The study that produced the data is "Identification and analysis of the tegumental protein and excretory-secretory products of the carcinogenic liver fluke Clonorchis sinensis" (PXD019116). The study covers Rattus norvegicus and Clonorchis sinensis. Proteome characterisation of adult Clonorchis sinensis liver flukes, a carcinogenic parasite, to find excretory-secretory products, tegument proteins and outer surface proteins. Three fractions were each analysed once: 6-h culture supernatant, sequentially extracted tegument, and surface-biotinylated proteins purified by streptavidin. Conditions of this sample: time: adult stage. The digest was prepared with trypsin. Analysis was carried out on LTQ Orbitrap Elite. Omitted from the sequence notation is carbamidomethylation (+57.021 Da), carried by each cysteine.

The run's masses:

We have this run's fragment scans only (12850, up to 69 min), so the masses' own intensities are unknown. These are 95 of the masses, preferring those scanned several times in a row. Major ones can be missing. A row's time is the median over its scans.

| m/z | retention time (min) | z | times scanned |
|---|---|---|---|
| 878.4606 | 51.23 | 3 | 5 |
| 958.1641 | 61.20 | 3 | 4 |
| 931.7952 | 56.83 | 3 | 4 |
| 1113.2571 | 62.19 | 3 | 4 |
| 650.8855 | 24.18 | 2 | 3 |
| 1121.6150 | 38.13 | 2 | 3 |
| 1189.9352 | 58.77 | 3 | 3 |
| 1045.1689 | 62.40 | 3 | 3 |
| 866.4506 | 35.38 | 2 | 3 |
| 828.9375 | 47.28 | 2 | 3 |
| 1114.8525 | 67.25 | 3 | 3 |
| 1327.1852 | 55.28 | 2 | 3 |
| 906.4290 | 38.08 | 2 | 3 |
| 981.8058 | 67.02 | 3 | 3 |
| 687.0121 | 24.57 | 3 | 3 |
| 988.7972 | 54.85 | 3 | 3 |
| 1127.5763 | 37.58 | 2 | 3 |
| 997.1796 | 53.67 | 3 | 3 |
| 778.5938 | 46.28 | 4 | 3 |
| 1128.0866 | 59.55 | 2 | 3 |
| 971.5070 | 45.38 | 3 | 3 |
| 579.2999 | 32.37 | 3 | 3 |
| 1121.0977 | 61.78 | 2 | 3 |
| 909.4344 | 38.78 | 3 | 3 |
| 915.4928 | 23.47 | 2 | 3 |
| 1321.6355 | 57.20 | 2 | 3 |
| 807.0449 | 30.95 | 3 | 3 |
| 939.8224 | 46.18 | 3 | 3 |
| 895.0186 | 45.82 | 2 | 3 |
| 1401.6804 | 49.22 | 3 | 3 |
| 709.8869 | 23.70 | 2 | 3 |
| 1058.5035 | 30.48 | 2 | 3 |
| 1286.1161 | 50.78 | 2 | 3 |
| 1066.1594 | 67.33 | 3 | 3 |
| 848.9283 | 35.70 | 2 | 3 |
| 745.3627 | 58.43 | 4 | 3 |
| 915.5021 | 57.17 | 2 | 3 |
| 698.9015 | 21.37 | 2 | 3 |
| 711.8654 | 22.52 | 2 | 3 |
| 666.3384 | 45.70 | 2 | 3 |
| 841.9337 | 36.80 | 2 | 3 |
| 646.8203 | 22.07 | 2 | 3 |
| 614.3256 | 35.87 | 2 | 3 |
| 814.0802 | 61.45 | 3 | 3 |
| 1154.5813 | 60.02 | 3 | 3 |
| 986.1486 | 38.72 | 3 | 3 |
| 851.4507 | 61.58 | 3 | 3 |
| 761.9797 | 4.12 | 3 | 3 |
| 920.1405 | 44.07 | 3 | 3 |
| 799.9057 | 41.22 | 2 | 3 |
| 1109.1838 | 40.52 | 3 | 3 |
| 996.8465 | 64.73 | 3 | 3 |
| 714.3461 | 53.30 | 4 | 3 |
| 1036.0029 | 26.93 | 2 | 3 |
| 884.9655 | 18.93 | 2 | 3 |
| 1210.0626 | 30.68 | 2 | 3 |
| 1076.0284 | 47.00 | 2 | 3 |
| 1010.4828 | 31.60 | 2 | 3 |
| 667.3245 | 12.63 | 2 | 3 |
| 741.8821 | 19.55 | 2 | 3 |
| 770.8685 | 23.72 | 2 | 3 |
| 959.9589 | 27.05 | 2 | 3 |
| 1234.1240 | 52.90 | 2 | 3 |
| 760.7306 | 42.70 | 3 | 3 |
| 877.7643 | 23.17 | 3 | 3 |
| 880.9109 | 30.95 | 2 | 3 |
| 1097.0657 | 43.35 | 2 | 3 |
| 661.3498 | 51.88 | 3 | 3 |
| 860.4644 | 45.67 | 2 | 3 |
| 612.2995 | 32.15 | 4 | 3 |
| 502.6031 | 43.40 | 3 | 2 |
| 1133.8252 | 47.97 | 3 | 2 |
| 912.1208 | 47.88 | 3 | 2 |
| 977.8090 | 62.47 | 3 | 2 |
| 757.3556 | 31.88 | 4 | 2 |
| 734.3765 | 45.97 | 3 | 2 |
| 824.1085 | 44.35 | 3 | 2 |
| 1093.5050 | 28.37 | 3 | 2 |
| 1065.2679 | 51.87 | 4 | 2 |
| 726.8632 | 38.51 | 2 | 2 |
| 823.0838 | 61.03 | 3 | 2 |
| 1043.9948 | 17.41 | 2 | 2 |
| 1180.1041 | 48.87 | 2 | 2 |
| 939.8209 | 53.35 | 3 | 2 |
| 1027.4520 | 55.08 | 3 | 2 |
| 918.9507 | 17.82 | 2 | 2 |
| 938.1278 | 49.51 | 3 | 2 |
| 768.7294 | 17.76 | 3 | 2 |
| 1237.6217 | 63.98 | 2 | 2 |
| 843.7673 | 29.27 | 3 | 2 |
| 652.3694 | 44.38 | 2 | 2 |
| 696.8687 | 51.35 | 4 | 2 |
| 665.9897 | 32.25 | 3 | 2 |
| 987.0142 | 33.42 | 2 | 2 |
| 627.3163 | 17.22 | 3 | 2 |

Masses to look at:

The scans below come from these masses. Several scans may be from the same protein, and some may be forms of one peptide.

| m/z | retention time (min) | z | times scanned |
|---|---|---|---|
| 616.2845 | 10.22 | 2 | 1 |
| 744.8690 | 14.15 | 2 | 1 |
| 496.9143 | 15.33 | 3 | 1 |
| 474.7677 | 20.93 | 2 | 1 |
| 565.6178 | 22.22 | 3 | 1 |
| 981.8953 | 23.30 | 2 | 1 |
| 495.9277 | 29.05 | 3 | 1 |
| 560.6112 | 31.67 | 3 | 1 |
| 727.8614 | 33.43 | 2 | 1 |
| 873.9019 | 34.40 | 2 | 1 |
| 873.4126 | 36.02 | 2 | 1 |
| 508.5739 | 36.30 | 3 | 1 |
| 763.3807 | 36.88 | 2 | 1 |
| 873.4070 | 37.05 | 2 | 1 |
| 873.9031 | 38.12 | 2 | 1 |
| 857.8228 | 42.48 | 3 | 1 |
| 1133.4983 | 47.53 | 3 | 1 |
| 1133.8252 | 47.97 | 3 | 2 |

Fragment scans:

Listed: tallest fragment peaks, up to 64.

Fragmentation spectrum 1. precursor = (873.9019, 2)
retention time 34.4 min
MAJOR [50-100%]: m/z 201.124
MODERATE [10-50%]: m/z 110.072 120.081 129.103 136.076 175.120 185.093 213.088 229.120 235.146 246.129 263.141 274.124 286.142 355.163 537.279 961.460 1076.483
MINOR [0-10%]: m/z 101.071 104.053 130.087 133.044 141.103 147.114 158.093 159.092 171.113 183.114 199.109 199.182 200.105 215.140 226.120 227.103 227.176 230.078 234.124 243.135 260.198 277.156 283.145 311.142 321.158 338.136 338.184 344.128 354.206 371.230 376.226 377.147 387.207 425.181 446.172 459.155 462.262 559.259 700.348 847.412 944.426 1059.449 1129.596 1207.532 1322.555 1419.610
Best hit: DLVPDMN[Deamidated]NFYAQYR
Conf.: 0.99
Other candidates: none found
Protein: succinate dehydrogenase (CLF_109908, G7YJX9)
Annotated peaks:
mz,ion
101.071,Q immonium
104.053,M immonium
120.081,F immonium
136.076,Y immonium
158.093,y1-NH3
175.120,y1
185.093,internal PD-CO
200.105,internal AQ
201.124,a2
213.088,internal PD
229.120,b2
230.078,internal N[Deamidated]N
283.145,internal FY-CO
311.142,internal FY
321.158,y2-NH3
338.184,y2
344.128,internal PDM
377.147,internal N[Deamidated]NF
425.181,internal NFY
459.155,internal PDMN[Deamidated]
537.279,y4
700.348,y5
847.412,y6
944.426,y7-NH3
961.460,y7
1059.449,y8-NH3
1076.483,y8
1207.532,y9
1322.555,y10
1419.610,y11

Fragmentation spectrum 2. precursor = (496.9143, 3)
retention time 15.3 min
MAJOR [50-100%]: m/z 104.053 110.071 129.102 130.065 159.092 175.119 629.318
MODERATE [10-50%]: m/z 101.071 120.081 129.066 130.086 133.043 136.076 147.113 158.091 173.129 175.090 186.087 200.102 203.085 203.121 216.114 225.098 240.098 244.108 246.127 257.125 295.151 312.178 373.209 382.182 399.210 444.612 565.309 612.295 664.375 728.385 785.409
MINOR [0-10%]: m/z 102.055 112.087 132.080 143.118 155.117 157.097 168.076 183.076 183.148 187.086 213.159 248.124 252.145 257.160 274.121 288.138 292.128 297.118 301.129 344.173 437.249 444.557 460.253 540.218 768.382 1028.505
Best hit: HKEDWEVGAYVR
Conf.: 0.90
Other candidates: none found
Protein: Dynein light chain (CSKR_105456, A0A3R7CX34)
Annotated peaks:
mz,ion
102.055,E immonium
110.071,H immonium
112.087,R-NH3 immonium
136.076,Y immonium
158.091,y1-NH3
159.092,W immonium
175.119,y1
257.160,y2-NH3
292.128,internal GAY
437.249,y3
565.309,y5
612.295,y10++
664.375,y6

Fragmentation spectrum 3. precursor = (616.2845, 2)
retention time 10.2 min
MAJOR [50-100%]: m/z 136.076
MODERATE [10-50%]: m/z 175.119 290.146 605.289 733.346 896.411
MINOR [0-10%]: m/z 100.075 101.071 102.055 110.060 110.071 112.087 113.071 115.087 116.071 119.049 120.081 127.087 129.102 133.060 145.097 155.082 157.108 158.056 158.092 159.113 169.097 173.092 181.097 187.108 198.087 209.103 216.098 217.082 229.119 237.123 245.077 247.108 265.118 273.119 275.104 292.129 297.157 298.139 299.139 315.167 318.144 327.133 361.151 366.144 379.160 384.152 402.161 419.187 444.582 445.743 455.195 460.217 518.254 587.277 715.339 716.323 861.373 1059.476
Best hit: ATYYQSVEDR
Conf.: 0.99
Other candidates: none found
Protein: succinate dehydrogenase (CLF_109908, G7YJX9)
Annotated peaks:
mz,ion
101.071,Q immonium
102.055,E immonium
112.087,R-NH3 immonium
136.076,Y immonium
145.097,a2
155.082,b2-H2O
157.108,y1-H2O
158.092,y1-NH3
159.113,internal SV-CO
169.097,internal SV-H2O
173.092,b2
175.119,y1
187.108,internal SV
198.087,internal QS-H2O
216.098,internal QS
217.082,internal ED-CO
229.119,internal VE
237.123,internal TY-CO
245.077,internal ED
247.108,internal TY-H2O
265.118,internal TY
273.119,y2-NH3
290.146,y2
292.129,internal YQ
297.157,internal QSV-H2O
299.139,internal YY-CO
315.167,internal QSV
318.144,b3-H2O
327.133,internal YY
361.151,internal YQS-H2O
379.160,internal YQS
402.161,y3-NH3
419.187,y3
455.195,internal YYQ
518.254,y4
587.277,y5-H2O
605.289,y5
715.339,y6-H2O
716.323,y6-NH3
733.346,y6
896.411,y7
1059.476,y8

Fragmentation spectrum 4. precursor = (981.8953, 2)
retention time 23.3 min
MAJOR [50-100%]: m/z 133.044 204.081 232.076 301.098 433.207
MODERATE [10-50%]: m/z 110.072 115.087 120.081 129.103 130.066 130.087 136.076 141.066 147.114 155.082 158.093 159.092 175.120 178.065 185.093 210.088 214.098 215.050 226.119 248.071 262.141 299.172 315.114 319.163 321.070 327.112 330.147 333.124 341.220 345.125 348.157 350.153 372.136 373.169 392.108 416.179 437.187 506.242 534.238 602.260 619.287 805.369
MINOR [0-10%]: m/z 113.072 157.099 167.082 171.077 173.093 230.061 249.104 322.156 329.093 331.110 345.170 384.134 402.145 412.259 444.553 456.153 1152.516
Best hit: ACCATSCPSYWWNGDK
Conf.: 0.99
Other candidates: none found
Protein: succinate dehydrogenase (CLF_109908, G7YJX9)
Annotated peaks:
mz,ion
129.103,y1-H2O
130.087,y1-NH3
133.044,C(cam) immonium
136.076,Y immonium
147.114,y1
159.092,W immonium
204.081,a2
232.076,b2
262.141,y2
315.114,internal CAT-H2O
319.163,y3
327.112,internal SCP-H2O
330.147,internal PSY-H2O
333.124,internal CAT
345.125,internal SCP
348.157,internal PSY
392.108,b3
416.179,y4-NH3
433.207,y4
437.187,internal SYW
534.238,internal PSYW
602.260,y5-NH3
619.287,y5
805.369,y6
1152.516,y9

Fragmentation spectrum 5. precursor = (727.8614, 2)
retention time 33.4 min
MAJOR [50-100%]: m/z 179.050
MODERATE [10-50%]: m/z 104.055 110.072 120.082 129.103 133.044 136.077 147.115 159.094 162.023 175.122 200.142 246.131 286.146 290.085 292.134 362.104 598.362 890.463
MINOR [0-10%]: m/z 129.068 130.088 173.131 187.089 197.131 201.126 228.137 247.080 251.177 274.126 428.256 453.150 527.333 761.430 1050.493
Best hit: AKLDGLYECILC
Conf.: 0.99
Other candidates: none found
Protein: succinate dehydrogenase (CLF_109908, G7YJX9)
Annotated peaks:
mz,ion
133.044,C(cam) immonium
136.077,Y immonium
179.050,y1
200.142,b2
274.126,y2-H2O
292.134,y2
428.256,b4
453.150,internal YEC
598.362,b6
761.430,b7
890.463,b8
1050.493,b9

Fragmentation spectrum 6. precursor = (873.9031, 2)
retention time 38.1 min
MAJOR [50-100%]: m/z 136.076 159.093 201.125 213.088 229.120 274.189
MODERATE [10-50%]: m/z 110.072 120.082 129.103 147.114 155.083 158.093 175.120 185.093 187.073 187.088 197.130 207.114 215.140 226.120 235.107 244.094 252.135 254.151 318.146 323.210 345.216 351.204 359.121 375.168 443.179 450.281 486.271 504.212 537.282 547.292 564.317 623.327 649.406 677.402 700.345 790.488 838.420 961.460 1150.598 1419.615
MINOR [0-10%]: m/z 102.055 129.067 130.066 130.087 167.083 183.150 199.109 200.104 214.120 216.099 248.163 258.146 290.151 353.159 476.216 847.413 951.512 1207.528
The same precursor as scan 1, but 4 min later. Shared peaks include scan 1's b2, y1, y4, y5, y6, y7, y9 and y11.
Best hit: DLVPDMN[Deamidated]NFYAQYR
Conf.: 0.90
Other candidates: none found
Protein: succinate dehydrogenase (CLF_109908, G7YJX9)
Annotated peaks:
mz,ion
120.082,F immonium
136.076,Y immonium
158.093,y1-NH3
175.120,y1
201.125,a2
229.120,b2
537.282,y4
700.345,y5
847.413,y6
961.460,y7
1207.528,y9
1419.615,y11

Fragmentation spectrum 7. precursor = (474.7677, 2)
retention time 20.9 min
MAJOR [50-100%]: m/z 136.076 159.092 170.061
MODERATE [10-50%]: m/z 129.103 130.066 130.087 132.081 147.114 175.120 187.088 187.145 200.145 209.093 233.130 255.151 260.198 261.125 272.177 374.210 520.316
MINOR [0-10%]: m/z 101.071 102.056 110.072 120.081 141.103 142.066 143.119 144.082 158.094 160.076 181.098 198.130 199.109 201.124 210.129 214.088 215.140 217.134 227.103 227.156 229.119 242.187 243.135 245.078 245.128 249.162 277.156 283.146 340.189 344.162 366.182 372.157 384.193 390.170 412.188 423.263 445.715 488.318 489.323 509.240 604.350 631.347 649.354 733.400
Best hit: WIEPYLK
Conf.: 0.99
Other candidates: none found
Protein: succinate dehydrogenase (CLF_109908, G7YJX9)
Annotated peaks:
mz,ion
102.056,E immonium
129.103,y1-H2O
130.087,y1-NH3
136.076,Y immonium
147.114,y1
159.092,W immonium
242.187,y2-H2O
260.198,y2
272.177,a2
340.189,internal IEP
372.157,internal EPY-H2O
374.210,internal PYL
390.170,internal EPY
423.263,y3
520.316,y4
631.347,y5-H2O
649.354,y5

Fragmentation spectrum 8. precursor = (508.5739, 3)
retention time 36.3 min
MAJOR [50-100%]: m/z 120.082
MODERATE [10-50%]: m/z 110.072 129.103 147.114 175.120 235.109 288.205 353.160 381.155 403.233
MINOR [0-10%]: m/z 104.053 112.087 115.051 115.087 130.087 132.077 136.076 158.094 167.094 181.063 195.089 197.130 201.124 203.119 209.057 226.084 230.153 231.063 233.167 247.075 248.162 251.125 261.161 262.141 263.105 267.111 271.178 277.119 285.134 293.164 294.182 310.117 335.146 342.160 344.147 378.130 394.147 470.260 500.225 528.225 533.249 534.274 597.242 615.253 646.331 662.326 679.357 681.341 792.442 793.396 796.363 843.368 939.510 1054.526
Best hit: ADGHFSLDFMDLR
Conf.: 0.99
Other candidates: none found
Protein: Lysosome-associated membrane glycoprotein 5 (CLF_109050, G7YS77)
Annotated peaks:
mz,ion
104.053,M immonium
110.072,H immonium
112.087,R-NH3 immonium
120.082,F immonium
158.094,y1-NH3
167.094,internal GH-CO
175.120,y1
195.089,internal GH
201.124,internal SL
226.084,b3-H2O
235.109,internal FS
247.075,internal MD
263.105,internal DF
271.178,y2-NH3
285.134,internal HF
288.205,y2
310.117,internal DGH
342.160,internal GHF
353.160,a4
381.155,b4
394.147,internal DFM
403.233,y3
500.225,a5
528.225,b5
534.274,y4
597.242,b6-H2O
615.253,b6
681.341,y5
796.363,y6
843.368,b8

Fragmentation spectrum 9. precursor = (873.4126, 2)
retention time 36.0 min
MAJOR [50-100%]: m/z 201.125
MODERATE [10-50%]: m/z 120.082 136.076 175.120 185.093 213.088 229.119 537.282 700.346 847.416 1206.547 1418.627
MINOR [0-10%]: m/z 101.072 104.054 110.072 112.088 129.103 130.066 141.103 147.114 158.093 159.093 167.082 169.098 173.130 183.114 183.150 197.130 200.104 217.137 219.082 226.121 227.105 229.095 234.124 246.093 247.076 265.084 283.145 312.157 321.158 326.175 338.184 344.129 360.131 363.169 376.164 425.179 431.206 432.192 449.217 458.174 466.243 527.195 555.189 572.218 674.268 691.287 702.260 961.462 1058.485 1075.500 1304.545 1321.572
Compared with scan 1, this peptide measures about 0.98 Da lighter. Recurring here: that scan's b2, y1, y2, y4, y5, y6 and y7. Shifted by that mass: that scan's y8 to 1075.500, y9 to 1206.547, y10 to 1321.572, y11 to 1418.627.
Best hit: DLVPDMNNFYAQYR
Conf.: 0.99
Other candidates: none found
Protein: succinate dehydrogenase (CLF_109908, G7YJX9)
Annotated peaks:
mz,ion
101.072,Q immonium
104.054,M immonium
112.088,R-NH3 immonium
120.082,F immonium
136.076,Y immonium
158.093,y1-NH3
175.120,y1
185.093,internal PD-CO
197.130,internal VP
200.104,internal AQ
201.125,a2
213.088,internal PD
219.082,internal DM-CO
229.095,internal NN
229.119,b2
246.093,internal MN
247.076,internal DM
312.157,internal VPD
321.158,y2-NH3
338.184,y2
344.129,internal PDM
363.169,internal YAQ
376.164,internal NNF
449.217,y3-NH3
458.174,internal PDMN
466.243,y3
537.282,y4
572.218,internal PDMNN
700.346,y5
847.416,y6
961.462,y7
1058.485,y8-NH3
1075.500,y8
1206.547,y9
1304.545,y10-NH3
1321.572,y10
1418.627,y11

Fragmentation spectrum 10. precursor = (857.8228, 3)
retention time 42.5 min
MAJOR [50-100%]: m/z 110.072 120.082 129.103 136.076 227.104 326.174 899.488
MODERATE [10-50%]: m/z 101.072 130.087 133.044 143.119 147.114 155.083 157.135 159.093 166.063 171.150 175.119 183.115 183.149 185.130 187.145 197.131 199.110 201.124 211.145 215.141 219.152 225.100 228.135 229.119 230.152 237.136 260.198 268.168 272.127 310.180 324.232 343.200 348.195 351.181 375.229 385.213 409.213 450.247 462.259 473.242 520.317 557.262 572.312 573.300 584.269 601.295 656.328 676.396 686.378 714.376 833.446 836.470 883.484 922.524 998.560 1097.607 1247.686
Best hit: LTKPSSIGDVVVQPEVFVTLSDLK
Conf.: 0.90
Other candidates: none found
Protein: Lysosome-associated membrane glycoprotein 5 (CLF_109050, G7YS77)
Annotated peaks:
mz,ion
101.072,Q immonium
120.082,F immonium
129.103,y1-H2O
130.087,y1-NH3
147.114,y1
187.145,a2
197.131,b2-H2O
215.141,b2
260.198,y2
272.127,internal PSS
326.174,internal PEV
348.195,internal FVT
375.229,y3
385.213,internal PSSI
450.247,b9++
462.259,y4
473.242,internal PEVF
557.262,internal PSSIGD
572.312,internal PEVFV
676.396,y6
899.488,b9
922.524,y8
998.560,b10
1247.686,y11

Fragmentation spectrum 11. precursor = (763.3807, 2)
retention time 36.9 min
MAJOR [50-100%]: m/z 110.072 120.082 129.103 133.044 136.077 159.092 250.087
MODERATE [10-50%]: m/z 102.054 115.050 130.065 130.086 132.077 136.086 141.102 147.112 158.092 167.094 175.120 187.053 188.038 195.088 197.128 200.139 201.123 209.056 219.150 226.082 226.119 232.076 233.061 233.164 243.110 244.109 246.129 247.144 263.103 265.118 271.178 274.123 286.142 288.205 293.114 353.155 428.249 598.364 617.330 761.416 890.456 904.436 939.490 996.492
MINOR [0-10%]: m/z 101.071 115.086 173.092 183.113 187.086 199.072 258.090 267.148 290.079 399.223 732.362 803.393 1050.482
Against scan 5, this peptide measures about 71.04 Da heavier. Shared peaks include scan 5's b2, b4, b6, b7, b8 and b9. Moved by the same mass: scan 5's y1 to 250.087 (y2 here).
Best hit: AKLDGLYECILCA
Conf.: 0.99
Other candidates: none found
Protein: succinate dehydrogenase (CLF_109908, G7YJX9)
Annotated peaks:
mz,ion
102.054,E immonium
133.044,C(cam) immonium
136.077,Y immonium
183.113,b2-NH3
200.139,b2
232.076,y2-H2O
250.087,y2
428.249,b4
598.364,b6
761.416,b7
890.456,b8
1050.482,b9

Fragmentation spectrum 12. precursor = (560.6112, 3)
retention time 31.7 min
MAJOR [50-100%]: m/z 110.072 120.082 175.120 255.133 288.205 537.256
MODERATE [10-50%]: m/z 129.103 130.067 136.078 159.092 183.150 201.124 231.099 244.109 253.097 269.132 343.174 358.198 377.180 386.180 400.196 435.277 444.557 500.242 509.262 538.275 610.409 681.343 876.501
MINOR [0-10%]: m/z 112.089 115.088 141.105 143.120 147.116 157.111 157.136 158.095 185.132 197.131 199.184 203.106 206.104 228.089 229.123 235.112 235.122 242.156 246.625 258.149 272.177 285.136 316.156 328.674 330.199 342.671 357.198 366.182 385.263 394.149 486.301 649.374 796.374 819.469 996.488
Against scan 8, the neutral mass is about 156.11 Da heavier. Recurring here: scan 8's y1, y2, y5 and y6. Moved by the same mass: scan 8's b4 to 537.256 (b5 here).
Best hit: RADGHFSLDFMDLR
Conf.: 0.99
Other candidates: none found
Protein: Lysosome-associated membrane glycoprotein 5 (CLF_109050, G7YS77)
Annotated peaks:
mz,ion
110.072,H immonium
112.089,R-NH3 immonium
120.082,F immonium
157.111,y1-H2O
158.095,y1-NH3
175.120,y1
201.124,internal SL
269.132,b5++
285.136,internal HF
288.205,y2
342.671,b6++
343.174,b3
377.180,b7-H2O++
386.180,b7++
394.149,internal DFM
400.196,b4
500.242,b9++
509.262,a5
537.256,b5
681.343,y5
796.374,y6
996.488,y8

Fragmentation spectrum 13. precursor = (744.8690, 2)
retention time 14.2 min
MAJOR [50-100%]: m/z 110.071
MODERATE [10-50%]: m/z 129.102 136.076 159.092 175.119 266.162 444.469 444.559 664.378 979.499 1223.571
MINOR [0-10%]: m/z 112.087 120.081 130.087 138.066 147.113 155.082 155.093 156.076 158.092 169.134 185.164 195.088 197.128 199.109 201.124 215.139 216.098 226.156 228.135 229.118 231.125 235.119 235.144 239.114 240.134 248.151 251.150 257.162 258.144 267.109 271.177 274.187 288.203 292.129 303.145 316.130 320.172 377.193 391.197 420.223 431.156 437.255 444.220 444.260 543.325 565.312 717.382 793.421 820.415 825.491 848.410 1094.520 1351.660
Same neutral mass as scan 2, at another charge. The peaks in common include that scan's y1, y3, y5 and y6.
Best hit: HKEDWEVGAYVR
Conf.: 0.99
Other candidates: none found
Protein: Dynein light chain (CSKR_105456, A0A3R7CX34)
Annotated peaks:
mz,ion
110.071,H immonium
112.087,R-NH3 immonium
136.076,Y immonium
158.092,y1-NH3
159.092,W immonium
175.119,y1
201.124,internal EV-CO
228.135,internal VGA
229.118,internal EV
240.134,internal KE-H2O
248.151,b2-H2O
257.162,y2-NH3
258.144,internal KE
266.162,b2
274.187,y2
292.129,internal GAY
316.130,internal WE
377.193,b3-H2O
391.197,internal VGAY
420.223,y3-NH3
431.156,internal EDW
437.255,y3
565.312,y5
664.378,y6
793.421,y7
979.499,y8
1094.520,y9
1223.571,y10
1351.660,y11

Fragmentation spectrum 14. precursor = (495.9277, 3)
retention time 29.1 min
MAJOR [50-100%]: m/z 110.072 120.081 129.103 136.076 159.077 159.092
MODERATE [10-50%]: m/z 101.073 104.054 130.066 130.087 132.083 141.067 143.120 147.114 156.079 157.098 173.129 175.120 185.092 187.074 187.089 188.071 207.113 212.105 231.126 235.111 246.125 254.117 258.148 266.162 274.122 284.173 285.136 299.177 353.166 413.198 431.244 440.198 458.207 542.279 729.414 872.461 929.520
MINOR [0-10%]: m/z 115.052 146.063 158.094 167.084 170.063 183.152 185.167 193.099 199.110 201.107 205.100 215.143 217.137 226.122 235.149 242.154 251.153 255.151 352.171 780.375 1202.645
Best hit: DAPSWSLGLQFHK
Conf.: 0.99
Other candidates: none found
Protein: Lysosome-associated membrane glycoprotein 5 (CLF_109050, G7YS77)
Annotated peaks:
mz,ion
101.073,Q immonium
110.072,H immonium
120.081,F immonium
129.103,y1-H2O
130.087,y1-NH3
147.114,y1
157.098,internal PS-CO
159.077,a2
159.092,W immonium
167.084,internal PS-H2O
185.092,internal PS
187.074,b2
242.154,internal LQ
246.125,internal SW-CO
258.148,internal SLG
266.162,y2-H2O
274.122,internal SW
284.173,y2
285.136,internal FH
413.198,internal QFH
431.244,y3
458.207,internal PSWS
542.279,y4-NH3
729.414,y6
929.520,y8
1202.645,y10

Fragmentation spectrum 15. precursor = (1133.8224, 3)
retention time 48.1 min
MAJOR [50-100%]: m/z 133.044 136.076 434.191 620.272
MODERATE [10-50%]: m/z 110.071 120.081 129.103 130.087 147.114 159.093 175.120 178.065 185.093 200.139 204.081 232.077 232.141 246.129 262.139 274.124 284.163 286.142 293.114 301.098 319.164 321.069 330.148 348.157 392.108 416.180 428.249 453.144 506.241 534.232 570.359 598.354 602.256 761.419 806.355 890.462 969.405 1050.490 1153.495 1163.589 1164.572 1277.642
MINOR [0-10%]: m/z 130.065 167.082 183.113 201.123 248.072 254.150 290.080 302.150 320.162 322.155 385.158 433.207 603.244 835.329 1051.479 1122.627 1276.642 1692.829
Relative to scan 4, this peptide measures about 1436.67 Da heavier. The peaks in common include scan 4's y1, y2 and y3.
Best hit: AKLDGLYECILCACCATSCPSYWWN[Deamidated]GDK
Conf.: 0.98
Other candidates: none found
Protein: succinate dehydrogenase (CLF_109908, G7YJX9)
Annotated peaks:
mz,ion
129.103,y1-H2O
130.087,y1-NH3
133.044,C(cam) immonium
136.076,Y immonium
147.114,y1
159.093,W immonium
167.082,internal PS-H2O
183.113,b2-NH3
185.093,internal PS
200.139,b2
204.081,internal CA-CO
232.077,internal CA
246.129,internal CI-CO
248.072,internal SC
262.139,y2
274.124,internal CI
286.142,internal LDG
290.080,internal EC
293.114,internal YE
319.164,y3
321.069,internal CC
330.148,internal PSY-H2O
348.157,internal PSY
392.108,internal CAC
416.180,y4-H2O
428.249,b4
434.191,y4
453.144,internal YEC
534.232,internal PSYW
570.359,a6
598.354,b6
602.256,y5-H2O
603.244,y5-NH3
620.272,y5
761.419,b7
806.355,y6
890.462,b8
969.405,y7
1050.490,b9
1153.495,y9
1163.589,b10
1276.642,b11
1277.642,b11 isotope

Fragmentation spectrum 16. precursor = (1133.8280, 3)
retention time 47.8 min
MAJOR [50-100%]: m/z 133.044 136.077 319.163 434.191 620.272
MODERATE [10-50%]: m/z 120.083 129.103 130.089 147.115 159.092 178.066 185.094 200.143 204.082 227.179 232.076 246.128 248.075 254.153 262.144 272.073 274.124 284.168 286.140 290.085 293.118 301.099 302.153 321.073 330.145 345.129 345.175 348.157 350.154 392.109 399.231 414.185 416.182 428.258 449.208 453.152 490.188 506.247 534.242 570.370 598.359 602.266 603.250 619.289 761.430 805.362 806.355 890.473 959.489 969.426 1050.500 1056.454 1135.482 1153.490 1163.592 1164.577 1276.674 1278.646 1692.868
The same precursor as scan 15 and at about the same time. Recurring here: scan 15's y1, y2, y3, y4, y5, y6, y7 and y9.
Best hit: AKLDGLYECILCACCATSCPSYWWN[Deamidated]GDK
Conf.: 0.99
Other candidates: none found
Protein: succinate dehydrogenase (CLF_109908, G7YJX9)
Annotated peaks:
mz,ion
129.103,y1-H2O
130.089,y1-NH3
133.044,C(cam) immonium
136.077,Y immonium
147.115,y1
159.092,W immonium
185.094,internal PS
200.143,b2
204.082,internal CA-CO
227.179,internal IL
232.076,internal CA
246.128,internal CI-CO
248.075,internal SC
262.144,y2
272.073,internal EC-H2O
274.124,internal CI
286.140,internal LDG
290.085,internal EC
293.118,internal YE
319.163,y3
321.073,internal CC
345.129,internal SCP
348.157,internal PSY
350.154,internal YW
392.109,internal CAC
399.231,internal LDGL
416.182,y4-H2O
428.258,b4
434.191,y4
449.208,internal DGLY
453.152,internal YEC
534.242,internal PSYW
570.370,a6
598.359,b6
602.266,y5-H2O
603.250,y5-NH3
620.272,y5
761.430,b7
806.355,y6
890.473,b8
969.426,y7
1050.500,b9
1056.454,y8
1135.482,y9-H2O
1153.490,y9
1163.592,b10
1276.674,b11

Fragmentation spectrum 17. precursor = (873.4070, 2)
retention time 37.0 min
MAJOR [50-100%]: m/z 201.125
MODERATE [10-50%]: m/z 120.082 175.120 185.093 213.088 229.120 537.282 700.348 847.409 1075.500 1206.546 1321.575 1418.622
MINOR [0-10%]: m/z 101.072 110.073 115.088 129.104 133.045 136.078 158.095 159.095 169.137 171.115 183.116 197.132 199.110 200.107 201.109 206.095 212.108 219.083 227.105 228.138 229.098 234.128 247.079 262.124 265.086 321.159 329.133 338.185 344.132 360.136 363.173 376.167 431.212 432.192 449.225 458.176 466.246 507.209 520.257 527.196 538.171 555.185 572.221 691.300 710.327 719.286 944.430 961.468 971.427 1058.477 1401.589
The same precursor as scan 9. Recurring here: scan 9's y4, y5, y6, y7, y8, y9, y10 and y11.
Best hit: DLVPDMNNFYAQYR
Conf.: 0.99
Other candidates: none found
Protein: succinate dehydrogenase (CLF_109908, G7YJX9)
Annotated peaks:
mz,ion
101.072,Q immonium
120.082,F immonium
136.078,Y immonium
158.095,y1-NH3
169.137,internal VP-CO
175.120,y1
185.093,internal PD-CO
197.132,internal VP
201.125,a2
213.088,internal PD
219.083,internal DM-CO
229.120,b2
247.079,internal DM
321.159,y2-NH3
338.185,y2
344.132,internal PDM
360.136,internal MNN
376.167,internal NNF
458.176,internal PDMN
466.246,y3
507.209,internal MNNF
520.257,y4-NH3
537.282,y4
572.221,internal PDMNN
700.348,y5
719.286,internal PDMNNF
847.409,y6
944.430,y7-NH3
961.468,y7
1058.477,y8-NH3
1075.500,y8
1206.546,y9
1321.575,y10
1401.589,y11-NH3
1418.622,y11

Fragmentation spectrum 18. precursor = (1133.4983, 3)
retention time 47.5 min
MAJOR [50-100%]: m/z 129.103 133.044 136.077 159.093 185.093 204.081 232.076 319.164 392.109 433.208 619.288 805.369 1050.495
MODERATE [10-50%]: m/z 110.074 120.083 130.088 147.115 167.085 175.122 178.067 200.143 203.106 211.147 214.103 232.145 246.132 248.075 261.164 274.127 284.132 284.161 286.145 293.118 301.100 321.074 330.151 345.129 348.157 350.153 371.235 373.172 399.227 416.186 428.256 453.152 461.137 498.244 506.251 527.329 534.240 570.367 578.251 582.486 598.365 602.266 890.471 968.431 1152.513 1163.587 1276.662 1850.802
Against scan 15, this peptide measures about 0.97 Da lighter. The peaks in common include that scan's b4, b6, b8, b9, b10, b11, y1 and y3. Moved by the same mass: that scan's y4 to 433.208, y5 to 619.288, y6 to 805.369, y7 to 968.431, y9 to 1152.513.
Best hit: AKLDGLYECILCACCATSCPSYWWNGDK
Conf.: 0.99
Other candidates: none found
Protein: succinate dehydrogenase (CLF_109908, G7YJX9)
Annotated peaks:
mz,ion
129.103,y1-H2O
130.088,y1-NH3
133.044,C(cam) immonium
136.077,Y immonium
147.115,y1
159.093,W immonium
167.085,internal PS-H2O
185.093,internal PS
200.143,b2
204.081,internal CA-CO
232.076,internal CA
319.164,y3
321.074,internal CC
345.129,internal SCP
348.157,internal PSY
350.153,internal YW
373.172,internal WW
392.109,internal CAC
399.227,internal LDGL
416.186,y4-NH3
428.256,b4
433.208,y4
534.240,internal PSYW
570.367,a6
598.365,b6
602.266,y5-NH3
619.288,y5
805.369,y6
890.471,b8
968.431,y7
1050.495,b9
1152.513,y9
1163.587,b10
1276.662,b11

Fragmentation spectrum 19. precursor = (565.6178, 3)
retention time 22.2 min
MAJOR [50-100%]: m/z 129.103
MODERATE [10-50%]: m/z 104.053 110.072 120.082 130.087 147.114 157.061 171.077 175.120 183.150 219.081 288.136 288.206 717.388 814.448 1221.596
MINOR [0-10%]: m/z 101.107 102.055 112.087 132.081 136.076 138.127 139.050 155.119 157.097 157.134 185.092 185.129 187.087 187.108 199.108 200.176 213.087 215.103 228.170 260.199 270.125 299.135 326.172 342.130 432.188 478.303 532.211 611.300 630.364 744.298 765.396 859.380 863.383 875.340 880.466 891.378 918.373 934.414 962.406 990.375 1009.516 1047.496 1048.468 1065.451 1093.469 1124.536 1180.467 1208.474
Best hit: KVDMPDEMRDFALK
Conf.: 0.99
Other candidates: none found
Protein: Dynein light chain (CSKR_105456, A0A3R7CX34)
Annotated peaks:
mz,ion
101.107,a1
102.055,E immonium
104.053,M immonium
112.087,R-NH3 immonium
120.082,F immonium
129.103,y1-H2O
130.087,y1-NH3
147.114,y1
200.176,a2
228.170,b2
260.199,y2
326.172,b3-NH3
342.130,internal PDE
478.303,y4
611.300,y10++
744.298,internal PDEMRD
880.466,y7
1009.516,y8
1124.536,y9
1221.596,y10

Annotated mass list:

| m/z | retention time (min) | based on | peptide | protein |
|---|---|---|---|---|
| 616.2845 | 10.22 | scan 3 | ATYYQSVEDR | succinate dehydrogenase (G7YJX9) |
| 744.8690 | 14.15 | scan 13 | HKEDWEVGAYVR | Dynein light chain (A0A3R7CX34) |
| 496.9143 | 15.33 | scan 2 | HKEDWEVGAYVR | Dynein light chain (A0A3R7CX34) |
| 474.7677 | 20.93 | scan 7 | WIEPYLK | succinate dehydrogenase (G7YJX9) |
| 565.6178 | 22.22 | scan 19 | KVDMPDEMRDFALK | Dynein light chain (A0A3R7CX34) |
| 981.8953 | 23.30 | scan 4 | ACCATSCPSYWWNGDK | succinate dehydrogenase (G7YJX9) |
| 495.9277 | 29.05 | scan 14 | DAPSWSLGLQFHK | Lysosome-associated membrane glycoprotein 5 (G7YS77) |
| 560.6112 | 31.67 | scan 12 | RADGHFSLDFMDLR | Lysosome-associated membrane glycoprotein 5 (G7YS77) |
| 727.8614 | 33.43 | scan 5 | AKLDGLYECILC | succinate dehydrogenase (G7YJX9) |
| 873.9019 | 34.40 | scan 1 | DLVPDMN[Deamidated]NFYAQYR | succinate dehydrogenase (G7YJX9) |
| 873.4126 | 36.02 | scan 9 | DLVPDMNNFYAQYR | succinate dehydrogenase (G7YJX9) |
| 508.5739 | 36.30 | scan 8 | ADGHFSLDFMDLR | Lysosome-associated membrane glycoprotein 5 (G7YS77) |
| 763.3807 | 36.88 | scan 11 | AKLDGLYECILCA | succinate dehydrogenase (G7YJX9) |
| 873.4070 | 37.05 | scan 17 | DLVPDMNNFYAQYR | succinate dehydrogenase (G7YJX9) |
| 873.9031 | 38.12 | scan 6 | DLVPDMN[Deamidated]NFYAQYR | succinate dehydrogenase (G7YJX9) |
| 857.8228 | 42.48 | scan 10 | LTKPSSIGDVVVQPEVFVTLSDLK | Lysosome-associated membrane glycoprotein 5 (G7YS77) |
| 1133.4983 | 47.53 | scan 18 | AKLDGLYECILCACCATSCPSYWWNGDK | succinate dehydrogenase (G7YJX9) |
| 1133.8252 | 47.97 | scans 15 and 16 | AKLDGLYECILCACCATSCPSYWWN[Deamidated]GDK | succinate dehydrogenase (G7YJX9) |

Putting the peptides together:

- Scans 1, 3, 4, 5, 6, 7, 9, 11, 15, 16, 17 and 18: 7 peptides of succinate dehydrogenase (CLF_109908, G7YJX9). These scans cover residues 6-26 and 38-75 of its 446 residues.
- Scans 2, 13 and 19: 2 peptides of Dynein light chain (CSKR_105456, A0A3R7CX34). These scans cover residues 12-25 and 34-45 of its 170 residues.
- Scans 8, 10, 12 and 14: 4 peptides of Lysosome-associated membrane glycoprotein 5 (CLF_109050, G7YS77). These scans cover residues 133-159 and 203-226 of its 288 residues.